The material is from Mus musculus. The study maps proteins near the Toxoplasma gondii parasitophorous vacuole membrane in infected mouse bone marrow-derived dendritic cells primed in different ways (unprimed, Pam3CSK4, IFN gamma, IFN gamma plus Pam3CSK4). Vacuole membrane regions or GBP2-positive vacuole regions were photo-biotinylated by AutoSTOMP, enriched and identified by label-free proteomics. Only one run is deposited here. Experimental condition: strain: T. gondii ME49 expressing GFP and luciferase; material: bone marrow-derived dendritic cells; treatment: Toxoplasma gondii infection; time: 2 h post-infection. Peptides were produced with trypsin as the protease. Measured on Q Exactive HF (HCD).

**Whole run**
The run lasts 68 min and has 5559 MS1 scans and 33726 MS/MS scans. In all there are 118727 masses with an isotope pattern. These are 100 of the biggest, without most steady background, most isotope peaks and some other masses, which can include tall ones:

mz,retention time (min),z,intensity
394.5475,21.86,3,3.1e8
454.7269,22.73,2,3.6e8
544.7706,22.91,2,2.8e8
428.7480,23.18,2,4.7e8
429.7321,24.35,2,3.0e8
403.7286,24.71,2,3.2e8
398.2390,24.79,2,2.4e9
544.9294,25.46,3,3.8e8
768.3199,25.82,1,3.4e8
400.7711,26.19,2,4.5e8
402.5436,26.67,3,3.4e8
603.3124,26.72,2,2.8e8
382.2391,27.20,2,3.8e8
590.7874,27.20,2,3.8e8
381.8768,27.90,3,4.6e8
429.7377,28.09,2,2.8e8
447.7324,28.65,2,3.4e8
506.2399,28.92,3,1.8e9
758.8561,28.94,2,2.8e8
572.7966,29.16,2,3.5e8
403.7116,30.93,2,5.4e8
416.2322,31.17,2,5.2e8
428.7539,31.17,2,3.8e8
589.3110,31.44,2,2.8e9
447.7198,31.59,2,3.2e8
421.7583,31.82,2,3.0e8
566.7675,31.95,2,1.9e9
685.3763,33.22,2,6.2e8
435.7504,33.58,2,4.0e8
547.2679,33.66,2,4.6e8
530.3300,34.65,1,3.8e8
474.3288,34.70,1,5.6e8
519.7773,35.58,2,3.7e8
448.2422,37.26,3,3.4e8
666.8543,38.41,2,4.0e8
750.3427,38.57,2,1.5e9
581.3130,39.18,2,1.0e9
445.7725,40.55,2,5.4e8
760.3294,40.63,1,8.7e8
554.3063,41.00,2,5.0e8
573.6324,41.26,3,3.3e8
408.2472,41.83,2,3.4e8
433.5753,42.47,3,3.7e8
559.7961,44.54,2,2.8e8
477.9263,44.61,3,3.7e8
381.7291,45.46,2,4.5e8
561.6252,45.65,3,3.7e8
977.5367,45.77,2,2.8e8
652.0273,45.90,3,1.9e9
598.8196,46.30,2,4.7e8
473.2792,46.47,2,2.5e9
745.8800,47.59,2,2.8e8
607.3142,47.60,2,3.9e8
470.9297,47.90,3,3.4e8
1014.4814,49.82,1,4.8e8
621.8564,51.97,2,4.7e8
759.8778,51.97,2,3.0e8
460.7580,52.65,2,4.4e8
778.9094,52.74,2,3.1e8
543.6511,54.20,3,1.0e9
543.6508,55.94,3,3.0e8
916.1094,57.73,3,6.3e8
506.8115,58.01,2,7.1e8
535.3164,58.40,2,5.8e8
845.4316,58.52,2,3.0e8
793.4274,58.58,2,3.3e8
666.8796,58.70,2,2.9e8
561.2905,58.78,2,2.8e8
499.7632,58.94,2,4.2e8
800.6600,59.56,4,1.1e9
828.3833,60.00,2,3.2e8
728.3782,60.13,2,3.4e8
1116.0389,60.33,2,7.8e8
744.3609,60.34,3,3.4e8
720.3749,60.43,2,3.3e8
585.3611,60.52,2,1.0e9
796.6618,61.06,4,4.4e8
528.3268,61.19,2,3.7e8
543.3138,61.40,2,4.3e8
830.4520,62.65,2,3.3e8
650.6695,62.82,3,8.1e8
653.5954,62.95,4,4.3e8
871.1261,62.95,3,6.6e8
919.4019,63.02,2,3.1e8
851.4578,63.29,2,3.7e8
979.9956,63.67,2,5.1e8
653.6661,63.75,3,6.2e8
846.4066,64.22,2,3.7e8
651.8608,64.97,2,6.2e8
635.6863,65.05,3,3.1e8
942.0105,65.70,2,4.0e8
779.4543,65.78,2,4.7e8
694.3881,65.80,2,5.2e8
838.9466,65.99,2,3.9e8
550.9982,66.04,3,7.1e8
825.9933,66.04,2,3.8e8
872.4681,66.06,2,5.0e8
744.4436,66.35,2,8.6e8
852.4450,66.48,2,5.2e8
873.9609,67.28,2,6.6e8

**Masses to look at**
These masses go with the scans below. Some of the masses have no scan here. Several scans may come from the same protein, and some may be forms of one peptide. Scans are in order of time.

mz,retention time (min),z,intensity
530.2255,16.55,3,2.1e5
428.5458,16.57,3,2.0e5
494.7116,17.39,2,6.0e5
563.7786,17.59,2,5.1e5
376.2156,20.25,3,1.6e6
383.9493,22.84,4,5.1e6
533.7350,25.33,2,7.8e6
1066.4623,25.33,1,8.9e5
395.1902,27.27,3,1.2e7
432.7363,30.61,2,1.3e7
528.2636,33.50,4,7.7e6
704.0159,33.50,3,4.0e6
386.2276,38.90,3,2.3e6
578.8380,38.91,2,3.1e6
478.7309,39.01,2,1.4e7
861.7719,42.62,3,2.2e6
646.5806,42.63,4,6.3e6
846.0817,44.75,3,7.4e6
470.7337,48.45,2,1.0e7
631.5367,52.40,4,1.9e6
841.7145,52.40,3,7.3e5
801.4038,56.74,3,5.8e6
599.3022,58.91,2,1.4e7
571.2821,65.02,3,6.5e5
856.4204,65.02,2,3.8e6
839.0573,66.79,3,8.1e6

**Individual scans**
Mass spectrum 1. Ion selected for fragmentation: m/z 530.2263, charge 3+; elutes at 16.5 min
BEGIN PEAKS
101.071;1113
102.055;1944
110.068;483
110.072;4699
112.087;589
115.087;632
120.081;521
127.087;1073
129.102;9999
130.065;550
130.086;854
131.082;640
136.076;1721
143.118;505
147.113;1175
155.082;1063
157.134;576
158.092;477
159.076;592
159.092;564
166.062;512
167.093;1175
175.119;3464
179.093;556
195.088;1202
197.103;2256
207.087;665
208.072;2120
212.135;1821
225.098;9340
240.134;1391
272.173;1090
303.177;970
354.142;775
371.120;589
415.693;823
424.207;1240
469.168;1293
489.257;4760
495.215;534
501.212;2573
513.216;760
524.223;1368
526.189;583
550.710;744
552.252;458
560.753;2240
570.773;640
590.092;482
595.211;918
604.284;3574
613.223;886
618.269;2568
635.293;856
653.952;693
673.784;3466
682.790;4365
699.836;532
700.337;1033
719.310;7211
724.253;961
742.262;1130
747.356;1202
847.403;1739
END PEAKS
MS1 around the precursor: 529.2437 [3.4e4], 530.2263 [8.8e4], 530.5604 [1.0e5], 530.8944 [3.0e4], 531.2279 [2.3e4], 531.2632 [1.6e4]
Leading candidate: SHEDGSEKDDWQR
Confidence: secure
Peak annotations: {"101.07": "Imm-Q", "102.06": "Imm-E", "110.07": "Imm-H", "112.09": "Imm-R-NH3", "158.09": "y1-NH3", "159.09": "Imm-W", "175.12": "y1", "197.10": "a2", "207.09": "b2-H2O", "225.10": "b2", "303.18": "y2", "354.14": "b3", "415.69": "y6-NH3 2+", "424.21": "y6 2+", "469.17": "b4", "489.26": "y3", "501.21": "y12 3+", "524.22": "precursor-H2O 3+", "526.19": "b5", "550.71": "b10 2+", "560.75": "y9 2+", "595.21": "b6-H2O", "604.28": "y4", "613.22": "b6", "618.27": "y10 2+", "673.78": "y11-H2O 2+", "682.79": "y11 2+", "719.31": "y5", "724.25": "b7-H2O", "742.26": "b7", "847.40": "y6"}

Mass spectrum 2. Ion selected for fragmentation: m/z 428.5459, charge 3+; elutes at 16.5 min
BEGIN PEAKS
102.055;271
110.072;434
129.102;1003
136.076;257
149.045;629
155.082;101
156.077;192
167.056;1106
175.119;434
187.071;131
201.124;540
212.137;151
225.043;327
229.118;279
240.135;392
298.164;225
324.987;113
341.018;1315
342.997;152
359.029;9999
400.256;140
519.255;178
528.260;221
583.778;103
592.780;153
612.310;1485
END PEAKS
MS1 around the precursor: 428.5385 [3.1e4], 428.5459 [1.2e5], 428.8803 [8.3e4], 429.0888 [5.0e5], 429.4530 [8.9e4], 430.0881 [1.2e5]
Leading candidate: VEADEKPGPADR
Confidence: probable
Peak annotations: {"102.06": "Imm-E", "175.12": "y1", "201.12": "a2", "229.12": "b2", "519.26": "y10-H2O 2+", "528.26": "y10 2+", "583.78": "y11-H2O 2+", "592.78": "y11 2+", "612.31": "y6"}

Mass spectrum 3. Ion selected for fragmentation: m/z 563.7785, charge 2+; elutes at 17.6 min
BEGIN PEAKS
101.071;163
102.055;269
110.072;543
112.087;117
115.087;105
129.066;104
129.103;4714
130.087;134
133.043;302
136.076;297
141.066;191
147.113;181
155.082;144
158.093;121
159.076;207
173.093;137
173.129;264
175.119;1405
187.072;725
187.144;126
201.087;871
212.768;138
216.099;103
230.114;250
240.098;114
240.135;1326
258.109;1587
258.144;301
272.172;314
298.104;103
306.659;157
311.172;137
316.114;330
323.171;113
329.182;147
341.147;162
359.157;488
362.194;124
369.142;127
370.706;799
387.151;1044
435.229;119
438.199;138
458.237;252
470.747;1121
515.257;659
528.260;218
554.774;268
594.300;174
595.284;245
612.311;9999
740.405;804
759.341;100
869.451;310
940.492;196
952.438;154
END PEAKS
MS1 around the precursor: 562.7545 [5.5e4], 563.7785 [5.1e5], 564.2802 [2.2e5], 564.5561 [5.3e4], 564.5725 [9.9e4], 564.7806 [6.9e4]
Leading candidate: ADAEKPGPADR
Confidence: secure
Peak annotations: {"102.06": "Imm-E", "112.09": "Imm-R-NH3", "155.08": "int. PG", "158.09": "y1-NH3", "159.08": "a2", "173.09": "int. AE-CO", "175.12": "y1", "187.07": "b2", "201.09": "int. AE", "230.11": "a3", "240.10": "b3-H2O", "240.14": "int. EK-H2O", "258.11": "b3", "258.14": "int. EK", "298.10": "int. DAE-H2O", "306.66": "y6 2+", "311.17": "int. AEK-H2O", "316.11": "int. DAE", "323.17": "int. PGPA", "329.18": "int. AEK", "341.15": "int. GPAD", "359.16": "a4", "362.19": "y7-NH3 2+", "369.14": "b4-H2O", "370.71": "y7 2+", "387.15": "b4", "435.23": "y8 2+", "438.20": "int. PGPAD", "458.24": "y4", "470.75": "y9 2+", "515.26": "y5", "528.26": "y10 2+", "554.77": "precursor-H2O 2+", "594.30": "y6-H2O", "595.28": "y6-NH3", "740.41": "y7", "869.45": "y8", "940.49": "y9", "952.44": "b10"}

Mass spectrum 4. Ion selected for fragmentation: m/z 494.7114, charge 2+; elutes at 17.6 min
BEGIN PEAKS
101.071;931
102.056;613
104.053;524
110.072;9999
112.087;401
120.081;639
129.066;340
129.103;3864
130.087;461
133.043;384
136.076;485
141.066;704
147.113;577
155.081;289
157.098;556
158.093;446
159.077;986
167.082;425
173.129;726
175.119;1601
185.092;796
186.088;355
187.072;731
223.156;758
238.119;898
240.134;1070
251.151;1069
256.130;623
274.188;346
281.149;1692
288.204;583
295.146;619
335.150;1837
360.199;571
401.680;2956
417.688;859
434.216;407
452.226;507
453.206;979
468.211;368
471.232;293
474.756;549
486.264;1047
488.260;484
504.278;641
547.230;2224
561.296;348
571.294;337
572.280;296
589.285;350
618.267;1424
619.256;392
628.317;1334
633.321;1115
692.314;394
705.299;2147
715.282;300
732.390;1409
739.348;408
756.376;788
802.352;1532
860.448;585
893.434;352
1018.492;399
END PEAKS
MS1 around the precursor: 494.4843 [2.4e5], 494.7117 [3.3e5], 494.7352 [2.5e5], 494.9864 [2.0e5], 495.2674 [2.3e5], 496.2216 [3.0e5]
Leading candidate: GEPSAPDC(cam)R
Confidence: secure
Peak annotations: {"102.06": "Imm-E", "112.09": "Imm-R-NH3", "133.04": "Imm-C(cam)", "158.09": "y1-NH3", "159.08": "a2", "175.12": "y1", "187.07": "b2", "256.13": "a3", "335.15": "y2", "401.68": "y7 2+", "468.21": "int. PSAPD", "547.23": "y4", "618.27": "y5", "705.30": "y6", "802.35": "y7"}
Another precursor seems to contribute: HLNSHMNALHQGM(ox)QANR/4 at m/z 494.48, with b2 251.15, y3 360.20, b4 452.23, y4 488.26, b5 589.29, y6 692.31, b9 1018.49

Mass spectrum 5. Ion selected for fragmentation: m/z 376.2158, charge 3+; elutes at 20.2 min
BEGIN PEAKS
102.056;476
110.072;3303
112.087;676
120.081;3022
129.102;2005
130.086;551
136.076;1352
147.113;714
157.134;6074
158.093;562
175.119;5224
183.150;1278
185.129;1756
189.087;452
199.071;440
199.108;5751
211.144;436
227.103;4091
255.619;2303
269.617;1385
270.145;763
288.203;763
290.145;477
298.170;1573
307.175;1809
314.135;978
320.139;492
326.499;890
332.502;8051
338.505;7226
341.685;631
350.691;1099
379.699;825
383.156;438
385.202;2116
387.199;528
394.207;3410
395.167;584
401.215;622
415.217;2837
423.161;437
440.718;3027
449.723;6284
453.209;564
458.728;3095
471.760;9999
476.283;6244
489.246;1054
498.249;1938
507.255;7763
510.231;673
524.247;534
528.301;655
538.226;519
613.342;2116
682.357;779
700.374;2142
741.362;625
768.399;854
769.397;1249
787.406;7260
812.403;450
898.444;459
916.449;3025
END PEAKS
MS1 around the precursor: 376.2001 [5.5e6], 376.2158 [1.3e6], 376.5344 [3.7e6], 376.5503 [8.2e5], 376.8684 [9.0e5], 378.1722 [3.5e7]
Leading candidate: AILASQRPDR
Confidence: secure
Peak annotations: {"112.09": "Imm-R-NH3", "157.13": "a2", "158.09": "y1-NH3", "175.12": "y1", "185.13": "b2", "290.15": "y2", "379.70": "y6 2+", "387.20": "y3", "415.22": "y7 2+", "471.76": "y8 2+", "528.30": "y9 2+", "741.36": "y6-NH3", "812.40": "y7-NH3"}
Another precursor seems to contribute: LPESSHTSLR/3 at m/z 376.20, with b2 211.14, y2 288.20, y4 476.28, y5 613.34, y6 700.37, y7 787.41, y8 916.45

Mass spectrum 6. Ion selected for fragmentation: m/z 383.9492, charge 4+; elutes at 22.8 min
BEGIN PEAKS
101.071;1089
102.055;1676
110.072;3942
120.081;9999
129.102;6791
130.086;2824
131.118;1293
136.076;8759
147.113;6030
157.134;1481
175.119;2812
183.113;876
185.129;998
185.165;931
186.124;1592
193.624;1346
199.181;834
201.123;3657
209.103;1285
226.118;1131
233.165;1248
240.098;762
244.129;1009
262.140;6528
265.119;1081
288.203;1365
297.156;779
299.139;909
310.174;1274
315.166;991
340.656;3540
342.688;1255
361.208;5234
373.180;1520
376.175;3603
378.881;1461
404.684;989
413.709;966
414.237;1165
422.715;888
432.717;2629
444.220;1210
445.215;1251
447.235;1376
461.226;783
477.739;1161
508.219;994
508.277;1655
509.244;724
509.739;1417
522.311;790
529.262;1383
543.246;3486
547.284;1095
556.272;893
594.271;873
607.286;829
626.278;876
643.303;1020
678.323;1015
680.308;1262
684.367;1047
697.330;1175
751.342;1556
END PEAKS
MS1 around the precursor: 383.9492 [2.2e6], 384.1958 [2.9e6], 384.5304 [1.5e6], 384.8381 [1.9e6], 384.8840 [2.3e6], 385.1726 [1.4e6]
Leading candidate: SHIM(ox)AAKAVANTM(ox)R
Confidence: outside chance
Peak annotations: {"110.07": "Imm-H", "175.12": "y1", "413.71": "b8 2+", "547.28": "b11-NH3 2+"}

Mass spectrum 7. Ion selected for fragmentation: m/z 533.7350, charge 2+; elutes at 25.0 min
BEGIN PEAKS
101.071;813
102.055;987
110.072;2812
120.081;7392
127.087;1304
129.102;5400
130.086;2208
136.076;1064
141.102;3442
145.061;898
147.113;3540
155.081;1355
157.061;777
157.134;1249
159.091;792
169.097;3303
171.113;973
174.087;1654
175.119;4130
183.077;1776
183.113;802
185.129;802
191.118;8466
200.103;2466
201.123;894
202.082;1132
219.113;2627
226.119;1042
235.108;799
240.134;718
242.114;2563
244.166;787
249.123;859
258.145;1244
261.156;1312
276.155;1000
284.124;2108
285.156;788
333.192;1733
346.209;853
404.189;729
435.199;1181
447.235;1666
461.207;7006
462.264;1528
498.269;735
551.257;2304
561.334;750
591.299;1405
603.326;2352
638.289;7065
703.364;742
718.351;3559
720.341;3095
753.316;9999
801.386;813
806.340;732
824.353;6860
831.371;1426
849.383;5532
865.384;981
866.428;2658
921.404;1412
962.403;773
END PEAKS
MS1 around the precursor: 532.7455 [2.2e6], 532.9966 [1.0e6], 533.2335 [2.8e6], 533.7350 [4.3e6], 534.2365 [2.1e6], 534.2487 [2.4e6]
Leading candidate: NSM(ox)DGVNWK
Confidence: probable
Peak annotations: {"129.10": "y1-H2O", "130.09": "y1-NH3", "147.11": "y1", "159.09": "Imm-W", "174.09": "a2", "202.08": "b2", "333.19": "y2", "447.24": "y3", "603.33": "y5", "718.35": "y6", "801.39": "y7-CH4SO", "865.38": "y7"}
Another precursor seems to contribute: SGPADSFNDR/2 at m/z 533.23, with b2 145.06, y1 175.12, b3 242.11, y3 404.19, y4 551.26, y5 638.29, y6 753.32, y7 824.35, y8 921.40

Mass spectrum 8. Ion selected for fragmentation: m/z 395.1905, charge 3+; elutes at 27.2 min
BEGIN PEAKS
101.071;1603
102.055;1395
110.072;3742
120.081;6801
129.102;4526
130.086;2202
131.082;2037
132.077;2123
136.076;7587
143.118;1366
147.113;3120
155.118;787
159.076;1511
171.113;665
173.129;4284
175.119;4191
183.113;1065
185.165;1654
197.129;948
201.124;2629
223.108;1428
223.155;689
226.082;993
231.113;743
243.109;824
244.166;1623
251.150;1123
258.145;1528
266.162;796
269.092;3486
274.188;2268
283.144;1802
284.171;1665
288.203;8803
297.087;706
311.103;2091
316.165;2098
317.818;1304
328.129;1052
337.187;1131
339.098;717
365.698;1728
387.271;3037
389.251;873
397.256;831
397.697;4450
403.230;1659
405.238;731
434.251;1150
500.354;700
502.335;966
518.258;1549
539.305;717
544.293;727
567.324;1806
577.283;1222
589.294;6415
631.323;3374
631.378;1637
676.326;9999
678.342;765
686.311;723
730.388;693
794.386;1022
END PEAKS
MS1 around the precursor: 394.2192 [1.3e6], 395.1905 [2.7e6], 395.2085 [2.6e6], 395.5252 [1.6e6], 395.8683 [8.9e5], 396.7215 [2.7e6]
Leading candidate: NQFYSM(ox)LHK
Confidence: secure
Peak annotations: {"101.07": "Imm-Q", "110.07": "Imm-H", "120.08": "Imm-F", "129.10": "y1-H2O", "130.09": "y1-NH3", "136.08": "Imm-Y", "147.11": "y1", "226.08": "b2-NH3", "243.11": "b2", "266.16": "y2-H2O", "284.17": "y2", "316.17": "y5 2+", "365.70": "y6-CH4SO 2+", "397.26": "y3", "397.70": "y6 2+", "544.29": "y4", "567.32": "y5-CH4SO", "631.32": "y5", "730.39": "y6-CH4SO", "794.39": "y6"}

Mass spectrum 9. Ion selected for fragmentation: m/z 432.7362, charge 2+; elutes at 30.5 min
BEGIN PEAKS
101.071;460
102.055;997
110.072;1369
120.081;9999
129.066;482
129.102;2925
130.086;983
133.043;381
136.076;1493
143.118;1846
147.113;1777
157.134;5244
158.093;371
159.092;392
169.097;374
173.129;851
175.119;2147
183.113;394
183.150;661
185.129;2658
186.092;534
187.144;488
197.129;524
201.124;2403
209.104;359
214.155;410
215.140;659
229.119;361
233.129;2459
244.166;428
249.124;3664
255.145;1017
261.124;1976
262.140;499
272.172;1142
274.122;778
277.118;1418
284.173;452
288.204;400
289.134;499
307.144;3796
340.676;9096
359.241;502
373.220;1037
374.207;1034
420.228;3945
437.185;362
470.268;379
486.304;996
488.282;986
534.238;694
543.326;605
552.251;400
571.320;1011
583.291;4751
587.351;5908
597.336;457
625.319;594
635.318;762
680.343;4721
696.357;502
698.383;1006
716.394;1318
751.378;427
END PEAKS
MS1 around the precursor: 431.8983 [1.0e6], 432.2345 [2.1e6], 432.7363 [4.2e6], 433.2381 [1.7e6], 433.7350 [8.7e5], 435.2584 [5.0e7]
Leading candidate: LAPYLC(cam)K
Confidence: secure
Peak annotations: {"129.10": "y1-H2O", "130.09": "y1-NH3", "133.04": "Imm-C(cam)", "136.08": "Imm-Y", "147.11": "y1", "157.13": "a2", "185.13": "b2", "289.13": "y2-H2O", "307.14": "y2", "340.68": "y5 2+", "374.21": "int. PYL", "420.23": "y3", "437.19": "int. YLC(cam)", "534.24": "int. PYLC(cam)", "583.29": "y4", "680.34": "y5", "751.38": "y6"}

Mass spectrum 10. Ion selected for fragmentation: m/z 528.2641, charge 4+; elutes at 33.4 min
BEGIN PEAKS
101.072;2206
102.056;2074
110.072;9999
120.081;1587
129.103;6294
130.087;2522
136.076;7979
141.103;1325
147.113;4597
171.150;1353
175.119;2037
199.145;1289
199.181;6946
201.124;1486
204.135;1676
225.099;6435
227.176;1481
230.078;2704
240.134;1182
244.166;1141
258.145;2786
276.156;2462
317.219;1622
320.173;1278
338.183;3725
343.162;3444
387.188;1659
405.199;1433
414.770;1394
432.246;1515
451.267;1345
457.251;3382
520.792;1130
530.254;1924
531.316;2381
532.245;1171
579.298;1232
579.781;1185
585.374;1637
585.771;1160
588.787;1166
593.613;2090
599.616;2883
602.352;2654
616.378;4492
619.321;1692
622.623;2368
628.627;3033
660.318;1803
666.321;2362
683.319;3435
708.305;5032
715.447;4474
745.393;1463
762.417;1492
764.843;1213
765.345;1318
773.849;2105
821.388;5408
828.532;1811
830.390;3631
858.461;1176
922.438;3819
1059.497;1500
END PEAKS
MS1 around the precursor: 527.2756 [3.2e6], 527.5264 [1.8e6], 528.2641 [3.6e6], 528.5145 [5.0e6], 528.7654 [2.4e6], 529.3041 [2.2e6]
Leading candidate: LLSHLEETQHTISTDEEK
Confidence: secure
Peak annotations: {"101.07": "Imm-Q", "102.06": "Imm-E", "110.07": "Imm-H", "129.10": "y1-H2O", "130.09": "y1-NH3", "147.11": "y1", "199.18": "a2", "201.12": "int. LS", "225.10": "int. SH", "227.18": "b2", "258.15": "y2-H2O", "276.16": "y2", "320.17": "int. LSH-H2O", "338.18": "int. LSH", "387.19": "y3-H2O", "405.20": "y3", "451.27": "b4", "530.25": "y9 2+", "585.77": "y10-NH3 2+", "599.62": "y15 3+", "628.63": "y16 3+", "666.32": "y17 3+", "708.31": "y6", "745.39": "b13 2+", "764.84": "y13-H2O 2+", "765.35": "y13-H2O 2+ isotope", "773.85": "y13 2+", "821.39": "y7", "830.39": "y14 2+", "922.44": "y8", "1059.50": "y9"}

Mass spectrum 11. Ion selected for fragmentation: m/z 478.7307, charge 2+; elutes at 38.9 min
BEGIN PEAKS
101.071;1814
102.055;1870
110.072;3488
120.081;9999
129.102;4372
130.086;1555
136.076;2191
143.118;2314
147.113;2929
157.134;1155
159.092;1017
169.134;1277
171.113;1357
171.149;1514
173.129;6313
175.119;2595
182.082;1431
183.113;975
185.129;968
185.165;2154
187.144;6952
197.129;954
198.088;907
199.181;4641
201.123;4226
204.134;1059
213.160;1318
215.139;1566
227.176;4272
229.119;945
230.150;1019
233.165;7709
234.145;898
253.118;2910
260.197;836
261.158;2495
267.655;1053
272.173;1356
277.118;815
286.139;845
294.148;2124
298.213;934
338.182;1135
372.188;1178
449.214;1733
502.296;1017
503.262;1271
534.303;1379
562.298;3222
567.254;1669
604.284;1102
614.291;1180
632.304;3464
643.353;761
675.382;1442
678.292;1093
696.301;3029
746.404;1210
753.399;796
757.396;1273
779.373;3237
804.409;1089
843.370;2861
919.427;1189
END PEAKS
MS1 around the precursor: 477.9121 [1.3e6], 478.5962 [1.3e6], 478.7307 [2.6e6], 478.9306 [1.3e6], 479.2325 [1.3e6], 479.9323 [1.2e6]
Leading candidate: IFESWM(ox)K
Confidence: secure
Peak annotations: {"102.06": "Imm-E", "120.08": "Imm-F", "129.10": "y1-H2O", "130.09": "y1-NH3", "147.11": "y1", "159.09": "Imm-W", "230.15": "y2-CH4SO", "233.17": "a2", "261.16": "b2", "277.12": "y2-NH3", "294.15": "y2", "372.19": "b3-H2O", "503.26": "y4-CH4SO", "567.25": "y4", "632.30": "y5-CH4SO", "678.29": "y5-H2O", "696.30": "y5", "779.37": "y6-CH4SO", "843.37": "y6"}

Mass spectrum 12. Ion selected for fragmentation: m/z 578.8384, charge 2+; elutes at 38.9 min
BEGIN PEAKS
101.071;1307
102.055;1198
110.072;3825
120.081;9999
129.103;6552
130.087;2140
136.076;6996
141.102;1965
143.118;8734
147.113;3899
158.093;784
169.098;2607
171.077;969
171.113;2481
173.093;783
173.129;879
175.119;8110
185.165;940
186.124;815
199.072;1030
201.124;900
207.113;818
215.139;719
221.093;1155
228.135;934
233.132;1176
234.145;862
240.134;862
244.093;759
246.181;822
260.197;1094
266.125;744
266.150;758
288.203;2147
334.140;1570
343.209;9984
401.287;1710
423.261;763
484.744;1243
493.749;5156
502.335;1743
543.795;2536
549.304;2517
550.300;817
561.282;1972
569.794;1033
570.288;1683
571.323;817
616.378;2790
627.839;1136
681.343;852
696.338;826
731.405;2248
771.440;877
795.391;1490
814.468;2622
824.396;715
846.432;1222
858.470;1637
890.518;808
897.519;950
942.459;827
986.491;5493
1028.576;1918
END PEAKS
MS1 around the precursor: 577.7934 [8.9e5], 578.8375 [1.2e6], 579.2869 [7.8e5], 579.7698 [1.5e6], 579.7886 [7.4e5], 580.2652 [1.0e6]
Leading candidate: KGLSSILDPAR
Confidence: secure
Peak annotations: {"158.09": "y1-NH3", "169.10": "b2-NH3", "175.12": "y1", "186.12": "b2", "228.14": "b5-H2O 2+", "343.21": "y3", "571.32": "y5", "771.44": "y7", "814.47": "b8", "858.47": "y8", "1028.58": "y10"}

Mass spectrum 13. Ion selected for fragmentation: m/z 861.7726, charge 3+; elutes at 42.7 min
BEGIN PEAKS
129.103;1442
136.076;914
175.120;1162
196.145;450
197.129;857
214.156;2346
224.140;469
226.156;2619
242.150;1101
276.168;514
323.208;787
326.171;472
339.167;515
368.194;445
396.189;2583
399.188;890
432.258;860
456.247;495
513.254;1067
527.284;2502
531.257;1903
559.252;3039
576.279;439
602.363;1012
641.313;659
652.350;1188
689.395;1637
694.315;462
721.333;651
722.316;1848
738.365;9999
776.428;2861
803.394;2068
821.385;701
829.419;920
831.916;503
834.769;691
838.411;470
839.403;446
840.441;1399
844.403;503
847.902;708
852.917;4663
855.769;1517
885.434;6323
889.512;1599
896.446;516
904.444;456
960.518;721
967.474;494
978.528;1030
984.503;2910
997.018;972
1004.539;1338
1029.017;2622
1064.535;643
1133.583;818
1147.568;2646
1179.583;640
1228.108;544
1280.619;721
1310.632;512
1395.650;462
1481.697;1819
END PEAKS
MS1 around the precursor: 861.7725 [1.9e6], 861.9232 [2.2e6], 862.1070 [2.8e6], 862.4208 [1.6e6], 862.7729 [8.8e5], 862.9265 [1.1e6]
Leading candidate: KPTEAPPKEPLDM(ox)EDLSSGLGVTR
Confidence: secure
Peak annotations: {"175.12": "y1", "226.16": "b2", "276.17": "y2", "323.21": "int. PPK", "326.17": "int. PLD", "399.19": "int. PTEA", "432.26": "y4", "456.25": "b4", "527.28": "b5", "602.36": "y6", "652.35": "b12 2+", "689.40": "y7", "776.43": "y8", "803.39": "y15 2+", "840.44": "precursor-CH4SO 3+", "847.90": "b15 2+", "855.77": "precursor-H2O 3+", "889.51": "y9", "904.44": "b16 2+", "960.52": "b9-H2O", "978.53": "b9", "997.02": "y19-CH4SO 2+", "1004.54": "y10", "1029.02": "y19 2+", "1064.54": "y20 2+", "1133.58": "y11", "1179.58": "y22 2+", "1228.11": "y23 2+", "1280.62": "y12", "1395.65": "y13"}

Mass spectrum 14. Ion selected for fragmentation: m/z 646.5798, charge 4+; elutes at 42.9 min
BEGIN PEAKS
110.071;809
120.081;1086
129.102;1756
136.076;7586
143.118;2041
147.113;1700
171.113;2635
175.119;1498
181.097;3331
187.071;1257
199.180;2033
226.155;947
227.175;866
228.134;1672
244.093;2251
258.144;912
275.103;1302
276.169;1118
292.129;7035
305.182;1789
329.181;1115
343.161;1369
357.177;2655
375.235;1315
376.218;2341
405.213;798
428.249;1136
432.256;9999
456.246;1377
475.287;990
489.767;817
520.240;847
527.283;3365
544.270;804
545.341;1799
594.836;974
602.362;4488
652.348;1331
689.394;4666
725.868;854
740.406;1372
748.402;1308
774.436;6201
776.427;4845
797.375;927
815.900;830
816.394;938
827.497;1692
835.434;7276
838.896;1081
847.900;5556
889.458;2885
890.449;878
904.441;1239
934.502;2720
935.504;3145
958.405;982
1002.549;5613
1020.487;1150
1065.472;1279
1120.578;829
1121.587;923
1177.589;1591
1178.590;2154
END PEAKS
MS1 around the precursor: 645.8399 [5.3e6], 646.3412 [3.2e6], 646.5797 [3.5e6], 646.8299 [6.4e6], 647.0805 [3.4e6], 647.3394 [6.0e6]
The same neutral mass as scan 13, at another charge and at about the same time. Recurring here: scan 13's b15 2+, b16 2+, y1, y2, y4, y6, y7 and y8.
Leading candidate: KPTEAPPKEPLDM(ox)EDLSSGLGVTR
Confidence: secure
Peak annotations: {"175.12": "y1", "226.16": "b2", "258.14": "int. SGL", "276.17": "y2", "375.24": "y3", "428.25": "a4", "432.26": "y4", "456.25": "b4", "489.77": "b9 2+", "527.28": "b5", "545.34": "y5", "594.84": "b11 2+", "602.36": "y6", "652.35": "b12 2+", "689.39": "y7", "725.87": "b13 2+", "776.43": "y8", "838.90": "b15-H2O 2+", "847.90": "b15 2+", "904.44": "b16 2+"}
Another precursor seems to contribute: LGGEVSC(cam)LVAGTK/2 at m/z 645.84, with y1 147.11, b2 171.11, b3 228.13, y3 305.18, b4 357.18, y4 376.22, y5 475.29, y7 748.40, b8 816.39, y8 835.43, y9 934.50, y12 1177.59

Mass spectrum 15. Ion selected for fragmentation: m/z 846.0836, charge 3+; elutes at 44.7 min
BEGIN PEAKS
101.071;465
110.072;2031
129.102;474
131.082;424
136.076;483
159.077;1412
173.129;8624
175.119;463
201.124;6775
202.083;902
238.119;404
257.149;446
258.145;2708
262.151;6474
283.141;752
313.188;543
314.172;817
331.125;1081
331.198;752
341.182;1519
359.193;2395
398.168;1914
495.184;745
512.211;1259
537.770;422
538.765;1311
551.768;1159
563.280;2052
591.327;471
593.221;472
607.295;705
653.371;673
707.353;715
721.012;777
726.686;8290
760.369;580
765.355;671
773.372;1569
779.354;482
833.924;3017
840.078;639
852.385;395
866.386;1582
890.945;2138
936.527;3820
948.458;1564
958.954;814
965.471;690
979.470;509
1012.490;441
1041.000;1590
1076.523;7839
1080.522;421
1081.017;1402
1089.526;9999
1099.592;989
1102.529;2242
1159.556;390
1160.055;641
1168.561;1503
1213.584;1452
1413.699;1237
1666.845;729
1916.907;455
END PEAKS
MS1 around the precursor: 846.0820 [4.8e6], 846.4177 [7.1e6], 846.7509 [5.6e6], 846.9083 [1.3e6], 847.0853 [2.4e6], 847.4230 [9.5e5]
Leading candidate: TVGTPGQDNPGVSLHPLSTDSVDSR
Confidence: secure
Peak annotations: {"101.07": "Imm-Q", "110.07": "Imm-H", "131.08": "int. GT-CO", "159.08": "int. GT", "173.13": "a2", "175.12": "y1", "201.12": "b2", "258.15": "b3", "262.15": "y2", "283.14": "int. PGQ", "331.20": "a4", "341.18": "b4-H2O", "359.19": "b4", "398.17": "int. PGQD", "512.21": "int. PGQDN", "538.77": "y10 2+", "563.28": "y5", "591.33": "int. PGVSLH", "607.30": "y11 2+", "707.35": "y13 2+", "760.37": "y22 3+", "779.35": "y7", "833.92": "y16 2+", "840.08": "precursor-H2O 3+", "852.39": "b9-H2O", "866.39": "y8", "890.95": "y17 2+", "948.46": "y18 2+", "979.47": "y9", "1012.49": "y19 2+", "1041.00": "y20 2+", "1076.52": "y10", "1081.02": "y21-NH3 2+", "1089.53": "y21 2+", "1159.56": "y23-H2O 2+", "1160.06": "y23-NH3 2+", "1168.56": "y23 2+", "1213.58": "y11", "1413.70": "y13", "1666.85": "y16"}

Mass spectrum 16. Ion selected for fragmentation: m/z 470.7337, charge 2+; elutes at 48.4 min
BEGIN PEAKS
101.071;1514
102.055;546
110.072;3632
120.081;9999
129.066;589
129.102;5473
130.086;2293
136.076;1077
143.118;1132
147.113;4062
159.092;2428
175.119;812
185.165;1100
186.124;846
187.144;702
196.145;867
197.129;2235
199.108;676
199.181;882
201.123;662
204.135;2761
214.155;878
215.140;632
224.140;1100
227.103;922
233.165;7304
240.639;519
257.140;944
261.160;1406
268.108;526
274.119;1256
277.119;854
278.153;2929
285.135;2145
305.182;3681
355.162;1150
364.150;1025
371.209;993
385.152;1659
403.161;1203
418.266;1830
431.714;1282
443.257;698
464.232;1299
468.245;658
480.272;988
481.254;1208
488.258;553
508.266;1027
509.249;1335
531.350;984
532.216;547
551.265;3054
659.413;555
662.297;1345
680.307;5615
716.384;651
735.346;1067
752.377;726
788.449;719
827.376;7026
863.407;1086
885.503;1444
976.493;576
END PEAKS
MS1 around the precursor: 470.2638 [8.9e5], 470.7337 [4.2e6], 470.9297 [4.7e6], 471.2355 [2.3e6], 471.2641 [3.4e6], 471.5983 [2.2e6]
Compared with scan 11, this peptide measures about 15.99 Da lighter. Shared peaks include that scan's b2 and y1. Moved by the same mass: that scan's y2 to 278.15, y4 to 551.27, y5 to 680.31, y6 to 827.38.
Leading candidate: IFESWMK
Confidence: secure
Peak annotations: {"102.06": "Imm-E", "120.08": "Imm-F", "129.10": "y1-H2O", "130.09": "y1-NH3", "147.11": "y1", "159.09": "Imm-W", "233.17": "a2", "261.16": "b2", "274.12": "int. SW", "277.12": "int. FE", "278.15": "y2", "364.15": "int. FES", "385.15": "int. ESW-H2O", "403.16": "int. ESW", "464.23": "y3", "551.27": "y4", "662.30": "y5-H2O", "680.31": "y5", "827.38": "y6"}
Another precursor seems to contribute: QLFHPEQLITGK/3 at m/z 470.93, with y2 204.14, y3 305.18, y4 418.27, y5 531.35, y6 659.41, b6 752.38, y7 788.45, y8 885.50

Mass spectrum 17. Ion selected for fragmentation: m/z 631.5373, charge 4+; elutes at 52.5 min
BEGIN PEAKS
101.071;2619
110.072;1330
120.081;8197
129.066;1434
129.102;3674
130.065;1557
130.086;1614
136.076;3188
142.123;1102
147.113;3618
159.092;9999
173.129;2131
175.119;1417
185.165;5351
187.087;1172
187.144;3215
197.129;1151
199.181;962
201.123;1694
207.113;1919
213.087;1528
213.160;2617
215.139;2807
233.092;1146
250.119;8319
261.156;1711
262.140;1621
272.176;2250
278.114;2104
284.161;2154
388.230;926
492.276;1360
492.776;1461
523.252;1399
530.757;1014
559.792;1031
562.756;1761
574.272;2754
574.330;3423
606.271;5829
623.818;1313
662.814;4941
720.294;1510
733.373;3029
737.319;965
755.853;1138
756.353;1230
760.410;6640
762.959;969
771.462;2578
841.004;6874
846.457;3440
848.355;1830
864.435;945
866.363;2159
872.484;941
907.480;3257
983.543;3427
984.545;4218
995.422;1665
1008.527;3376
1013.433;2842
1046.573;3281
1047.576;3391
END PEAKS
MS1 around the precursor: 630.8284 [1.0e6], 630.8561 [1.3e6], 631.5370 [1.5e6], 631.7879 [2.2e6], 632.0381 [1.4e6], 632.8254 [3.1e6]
Leading candidate: EQVHEDQFWLSFEGRPM(ox)EDK
Confidence: probable
Peak annotations: {"101.07": "Imm-Q", "110.07": "Imm-H", "120.08": "Imm-F", "129.10": "y1-H2O", "130.09": "y1-NH3", "147.11": "y1", "159.09": "Imm-W", "187.09": "y3-H2O 2+", "262.14": "y2", "530.76": "y9-CH4SO 2+", "562.76": "y9 2+", "574.27": "y10-CH4SO 2+", "606.27": "y10 2+", "662.81": "y11 2+", "720.29": "b6-H2O", "755.85": "y12 2+", "756.35": "y12 2+ isotope", "848.36": "b7-H2O", "866.36": "b7", "995.42": "b8-H2O", "1013.43": "b8"}

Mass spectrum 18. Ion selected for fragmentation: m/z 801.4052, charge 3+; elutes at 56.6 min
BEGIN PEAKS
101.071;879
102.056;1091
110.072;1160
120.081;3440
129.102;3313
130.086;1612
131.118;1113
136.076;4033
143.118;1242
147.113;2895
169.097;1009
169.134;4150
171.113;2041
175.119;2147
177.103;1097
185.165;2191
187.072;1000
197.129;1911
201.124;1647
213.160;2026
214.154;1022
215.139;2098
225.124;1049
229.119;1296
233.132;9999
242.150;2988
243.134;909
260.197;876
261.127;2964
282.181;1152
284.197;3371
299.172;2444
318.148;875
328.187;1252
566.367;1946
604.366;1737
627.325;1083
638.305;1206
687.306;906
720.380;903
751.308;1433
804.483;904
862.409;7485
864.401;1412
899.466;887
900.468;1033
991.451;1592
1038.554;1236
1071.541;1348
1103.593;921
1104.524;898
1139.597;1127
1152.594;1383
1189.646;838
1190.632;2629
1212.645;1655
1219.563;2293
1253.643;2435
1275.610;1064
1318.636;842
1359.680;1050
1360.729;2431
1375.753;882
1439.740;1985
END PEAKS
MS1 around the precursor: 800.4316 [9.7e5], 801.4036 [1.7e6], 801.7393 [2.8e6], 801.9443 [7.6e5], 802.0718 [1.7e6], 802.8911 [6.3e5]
Leading candidate: M(ox)LGGNDFLVSVTNSM(ox)TVSELKK
Confidence: secure
Peak annotations: {"102.06": "Imm-E", "120.08": "Imm-F", "129.10": "y1-H2O", "130.09": "y1-NH3", "147.11": "y1", "197.13": "b2-CH4SO", "233.13": "a2", "261.13": "b2", "318.15": "b3", "604.37": "y5", "627.33": "y11 2+", "687.31": "b7-CH4SO", "720.38": "y13 2+", "751.31": "b7", "804.48": "y7", "864.40": "b8", "899.47": "b9-CH4SO", "1038.55": "y9", "1071.54": "y20 2+", "1152.59": "y10", "1189.65": "y11-CH4SO", "1253.64": "y11", "1375.75": "y13-CH4SO", "1439.74": "y13"}
Another precursor seems to contribute: AVLVDLEPGTMDSVR/2 at m/z 801.41, with b2 171.11, y1 175.12, b3 284.20, y8 862.41, y9 991.45, y11 1219.56, y12 1318.64

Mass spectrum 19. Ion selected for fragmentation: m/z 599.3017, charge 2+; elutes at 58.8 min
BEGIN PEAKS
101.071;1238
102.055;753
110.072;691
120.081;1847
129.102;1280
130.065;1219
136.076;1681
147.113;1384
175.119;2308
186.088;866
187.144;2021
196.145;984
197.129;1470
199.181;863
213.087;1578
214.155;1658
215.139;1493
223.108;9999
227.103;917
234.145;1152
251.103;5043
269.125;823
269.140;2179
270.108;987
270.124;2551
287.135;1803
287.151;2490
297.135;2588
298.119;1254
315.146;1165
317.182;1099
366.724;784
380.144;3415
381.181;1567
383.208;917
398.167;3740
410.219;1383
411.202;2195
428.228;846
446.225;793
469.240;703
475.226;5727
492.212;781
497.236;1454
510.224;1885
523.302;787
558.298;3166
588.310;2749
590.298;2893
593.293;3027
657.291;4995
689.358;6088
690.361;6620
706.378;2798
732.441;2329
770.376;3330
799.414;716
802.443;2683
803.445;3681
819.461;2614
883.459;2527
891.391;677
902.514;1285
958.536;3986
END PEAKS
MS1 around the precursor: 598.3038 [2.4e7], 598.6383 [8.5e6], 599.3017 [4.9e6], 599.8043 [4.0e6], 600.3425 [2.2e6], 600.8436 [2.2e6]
Leading candidate: QWLLFEM(ox)SK
Confidence: secure
Peak annotations: {"101.07": "a1", "102.06": "Imm-E", "120.08": "Imm-F", "129.10": "y1-H2O", "147.11": "y1", "234.15": "y2", "287.15": "a2", "297.14": "b2-H2O", "298.12": "b2-NH3", "315.15": "b2", "317.18": "y3-CH4SO", "381.18": "y3", "410.22": "b3-H2O", "411.20": "b3-NH3", "428.23": "b3", "446.23": "y4-CH4SO", "492.21": "y4-H2O", "510.22": "y4", "523.30": "b4-H2O", "590.30": "precursor-H2O 2+", "593.29": "y5-CH4SO", "657.29": "y5", "706.38": "y6-CH4SO", "770.38": "y6", "799.41": "b6-H2O", "819.46": "y7-CH4SO", "883.46": "y7"}

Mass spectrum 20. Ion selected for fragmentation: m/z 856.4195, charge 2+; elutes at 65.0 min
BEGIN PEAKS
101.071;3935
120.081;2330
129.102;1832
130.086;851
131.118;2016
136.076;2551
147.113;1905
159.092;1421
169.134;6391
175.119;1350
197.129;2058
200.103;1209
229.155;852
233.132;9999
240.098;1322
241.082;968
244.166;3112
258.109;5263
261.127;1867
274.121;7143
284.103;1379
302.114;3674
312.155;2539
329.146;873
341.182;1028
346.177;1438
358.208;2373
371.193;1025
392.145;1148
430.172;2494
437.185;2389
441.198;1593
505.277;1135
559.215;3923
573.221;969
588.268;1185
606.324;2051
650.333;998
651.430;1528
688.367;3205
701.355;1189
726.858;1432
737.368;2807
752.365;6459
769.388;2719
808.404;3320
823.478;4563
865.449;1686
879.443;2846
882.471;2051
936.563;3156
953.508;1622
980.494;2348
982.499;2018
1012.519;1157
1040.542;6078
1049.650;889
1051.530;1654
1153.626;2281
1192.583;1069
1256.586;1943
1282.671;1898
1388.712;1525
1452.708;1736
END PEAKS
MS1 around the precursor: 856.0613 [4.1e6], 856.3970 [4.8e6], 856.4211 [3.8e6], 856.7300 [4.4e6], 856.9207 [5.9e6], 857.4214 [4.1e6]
Leading candidate: DWQEISALYTFNPK
Confidence: secure
Peak annotations: {"101.07": "Imm-Q", "120.08": "Imm-F", "129.10": "y1-H2O", "130.09": "y1-NH3", "136.08": "Imm-Y", "147.11": "y1", "159.09": "Imm-W", "240.10": "int. QE-H2O", "244.17": "y2", "258.11": "int. QE", "274.12": "a2", "284.10": "b2-H2O", "302.11": "b2", "341.18": "y3-NH3", "358.21": "y3", "371.19": "int. QEI", "430.17": "b3", "505.28": "y4", "559.22": "b4", "606.32": "y5", "752.37": "y6-NH3", "769.39": "y6", "865.45": "y7-NH3", "882.47": "y7", "953.51": "y8", "1040.54": "y9", "1153.63": "y10", "1282.67": "y11"}
Another precursor seems to contribute: LC(cam)YVALDFEQEM(ox)ATAASSSSLEK/3 at m/z 856.06, with b3 437.19, y6 650.33, y7 737.37, y8 808.40, y9 879.44, y10 980.49, y11 1051.53

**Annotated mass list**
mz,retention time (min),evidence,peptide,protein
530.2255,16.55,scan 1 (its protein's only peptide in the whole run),SHEDGSEKDDWQR,Parg (rests on one peptide)
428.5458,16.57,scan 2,VEADEKPGPADR,a variant or close relative of Arhgef1
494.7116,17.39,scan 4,GEPSAPDC(cam)R,Arhgef1
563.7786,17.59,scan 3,ADAEKPGPADR,Arhgef1
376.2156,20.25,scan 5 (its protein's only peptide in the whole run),AILASQRPDR,Spg11 (rests on one peptide)
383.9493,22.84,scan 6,SHIM(ox)AAKAVANTM(ox)R (only a guess),"Cct5, if the peptide is right"
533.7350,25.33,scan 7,NSM(ox)DGVNWK,Cd74
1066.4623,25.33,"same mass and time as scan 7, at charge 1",NSM(ox)DGVNWK,Cd74
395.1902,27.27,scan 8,NQFYSM(ox)LHK,Calhm6
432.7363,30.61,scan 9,LAPYLC(cam)K,Calhm6
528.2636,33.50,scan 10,LLSHLEETQHTISTDEEK,Arhgef1
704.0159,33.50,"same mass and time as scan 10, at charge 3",LLSHLEETQHTISTDEEK,Arhgef1
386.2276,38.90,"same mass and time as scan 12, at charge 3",KGLSSILDPAR,Arhgef1
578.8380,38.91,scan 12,KGLSSILDPAR,Arhgef1
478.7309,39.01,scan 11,IFESWM(ox)K,Cd74
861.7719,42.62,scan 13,KPTEAPPKEPLDM(ox)EDLSSGLGVTR,a variant or close relative of Cd74
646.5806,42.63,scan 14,KPTEAPPKEPLDM(ox)EDLSSGLGVTR,a variant or close relative of Cd74
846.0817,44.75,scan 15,TVGTPGQDNPGVSLHPLSTDSVDSR,Arhgef1
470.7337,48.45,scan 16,IFESWMK,Cd74
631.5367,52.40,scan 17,EQVHEDQFWLSFEGRPM(ox)EDK,Isg15
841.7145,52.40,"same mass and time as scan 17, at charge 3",EQVHEDQFWLSFEGRPM(ox)EDK,Isg15
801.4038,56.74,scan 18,M(ox)LGGNDFLVSVTNSM(ox)TVSELKK,Isg15
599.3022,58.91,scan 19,QWLLFEM(ox)SK,Cd74
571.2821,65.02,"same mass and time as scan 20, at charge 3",DWQEISALYTFNPK,Calhm6
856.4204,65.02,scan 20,DWQEISALYTFNPK,Calhm6
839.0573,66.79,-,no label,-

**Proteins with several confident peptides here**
- Scans 2, 3, 4, 10, 12 and 15: 6 peptides of Rho guanine nucleotide exchange factor 1 (Arhgef1, Q61210) or of its close relatives.
- Scans 7, 11, 13, 14, 16 and 19: 4 peptides of H-2 class II histocompatibility antigen gamma chain (Cd74, P04441) or of its close relatives.
- Scans 8, 9 and 20: 3 peptides of Calcium homeostasis modulator protein 6 (Calhm6, Q8C9E8). These scans cover residues 133-139 and 254-276 of its 313 residues.
- Scans 17 and 18: 2 peptides of Ubiquitin-like protein ISG15 (Isg15, Q64339). These scans cover residues 9-30 and 113-132 of its 161 residues.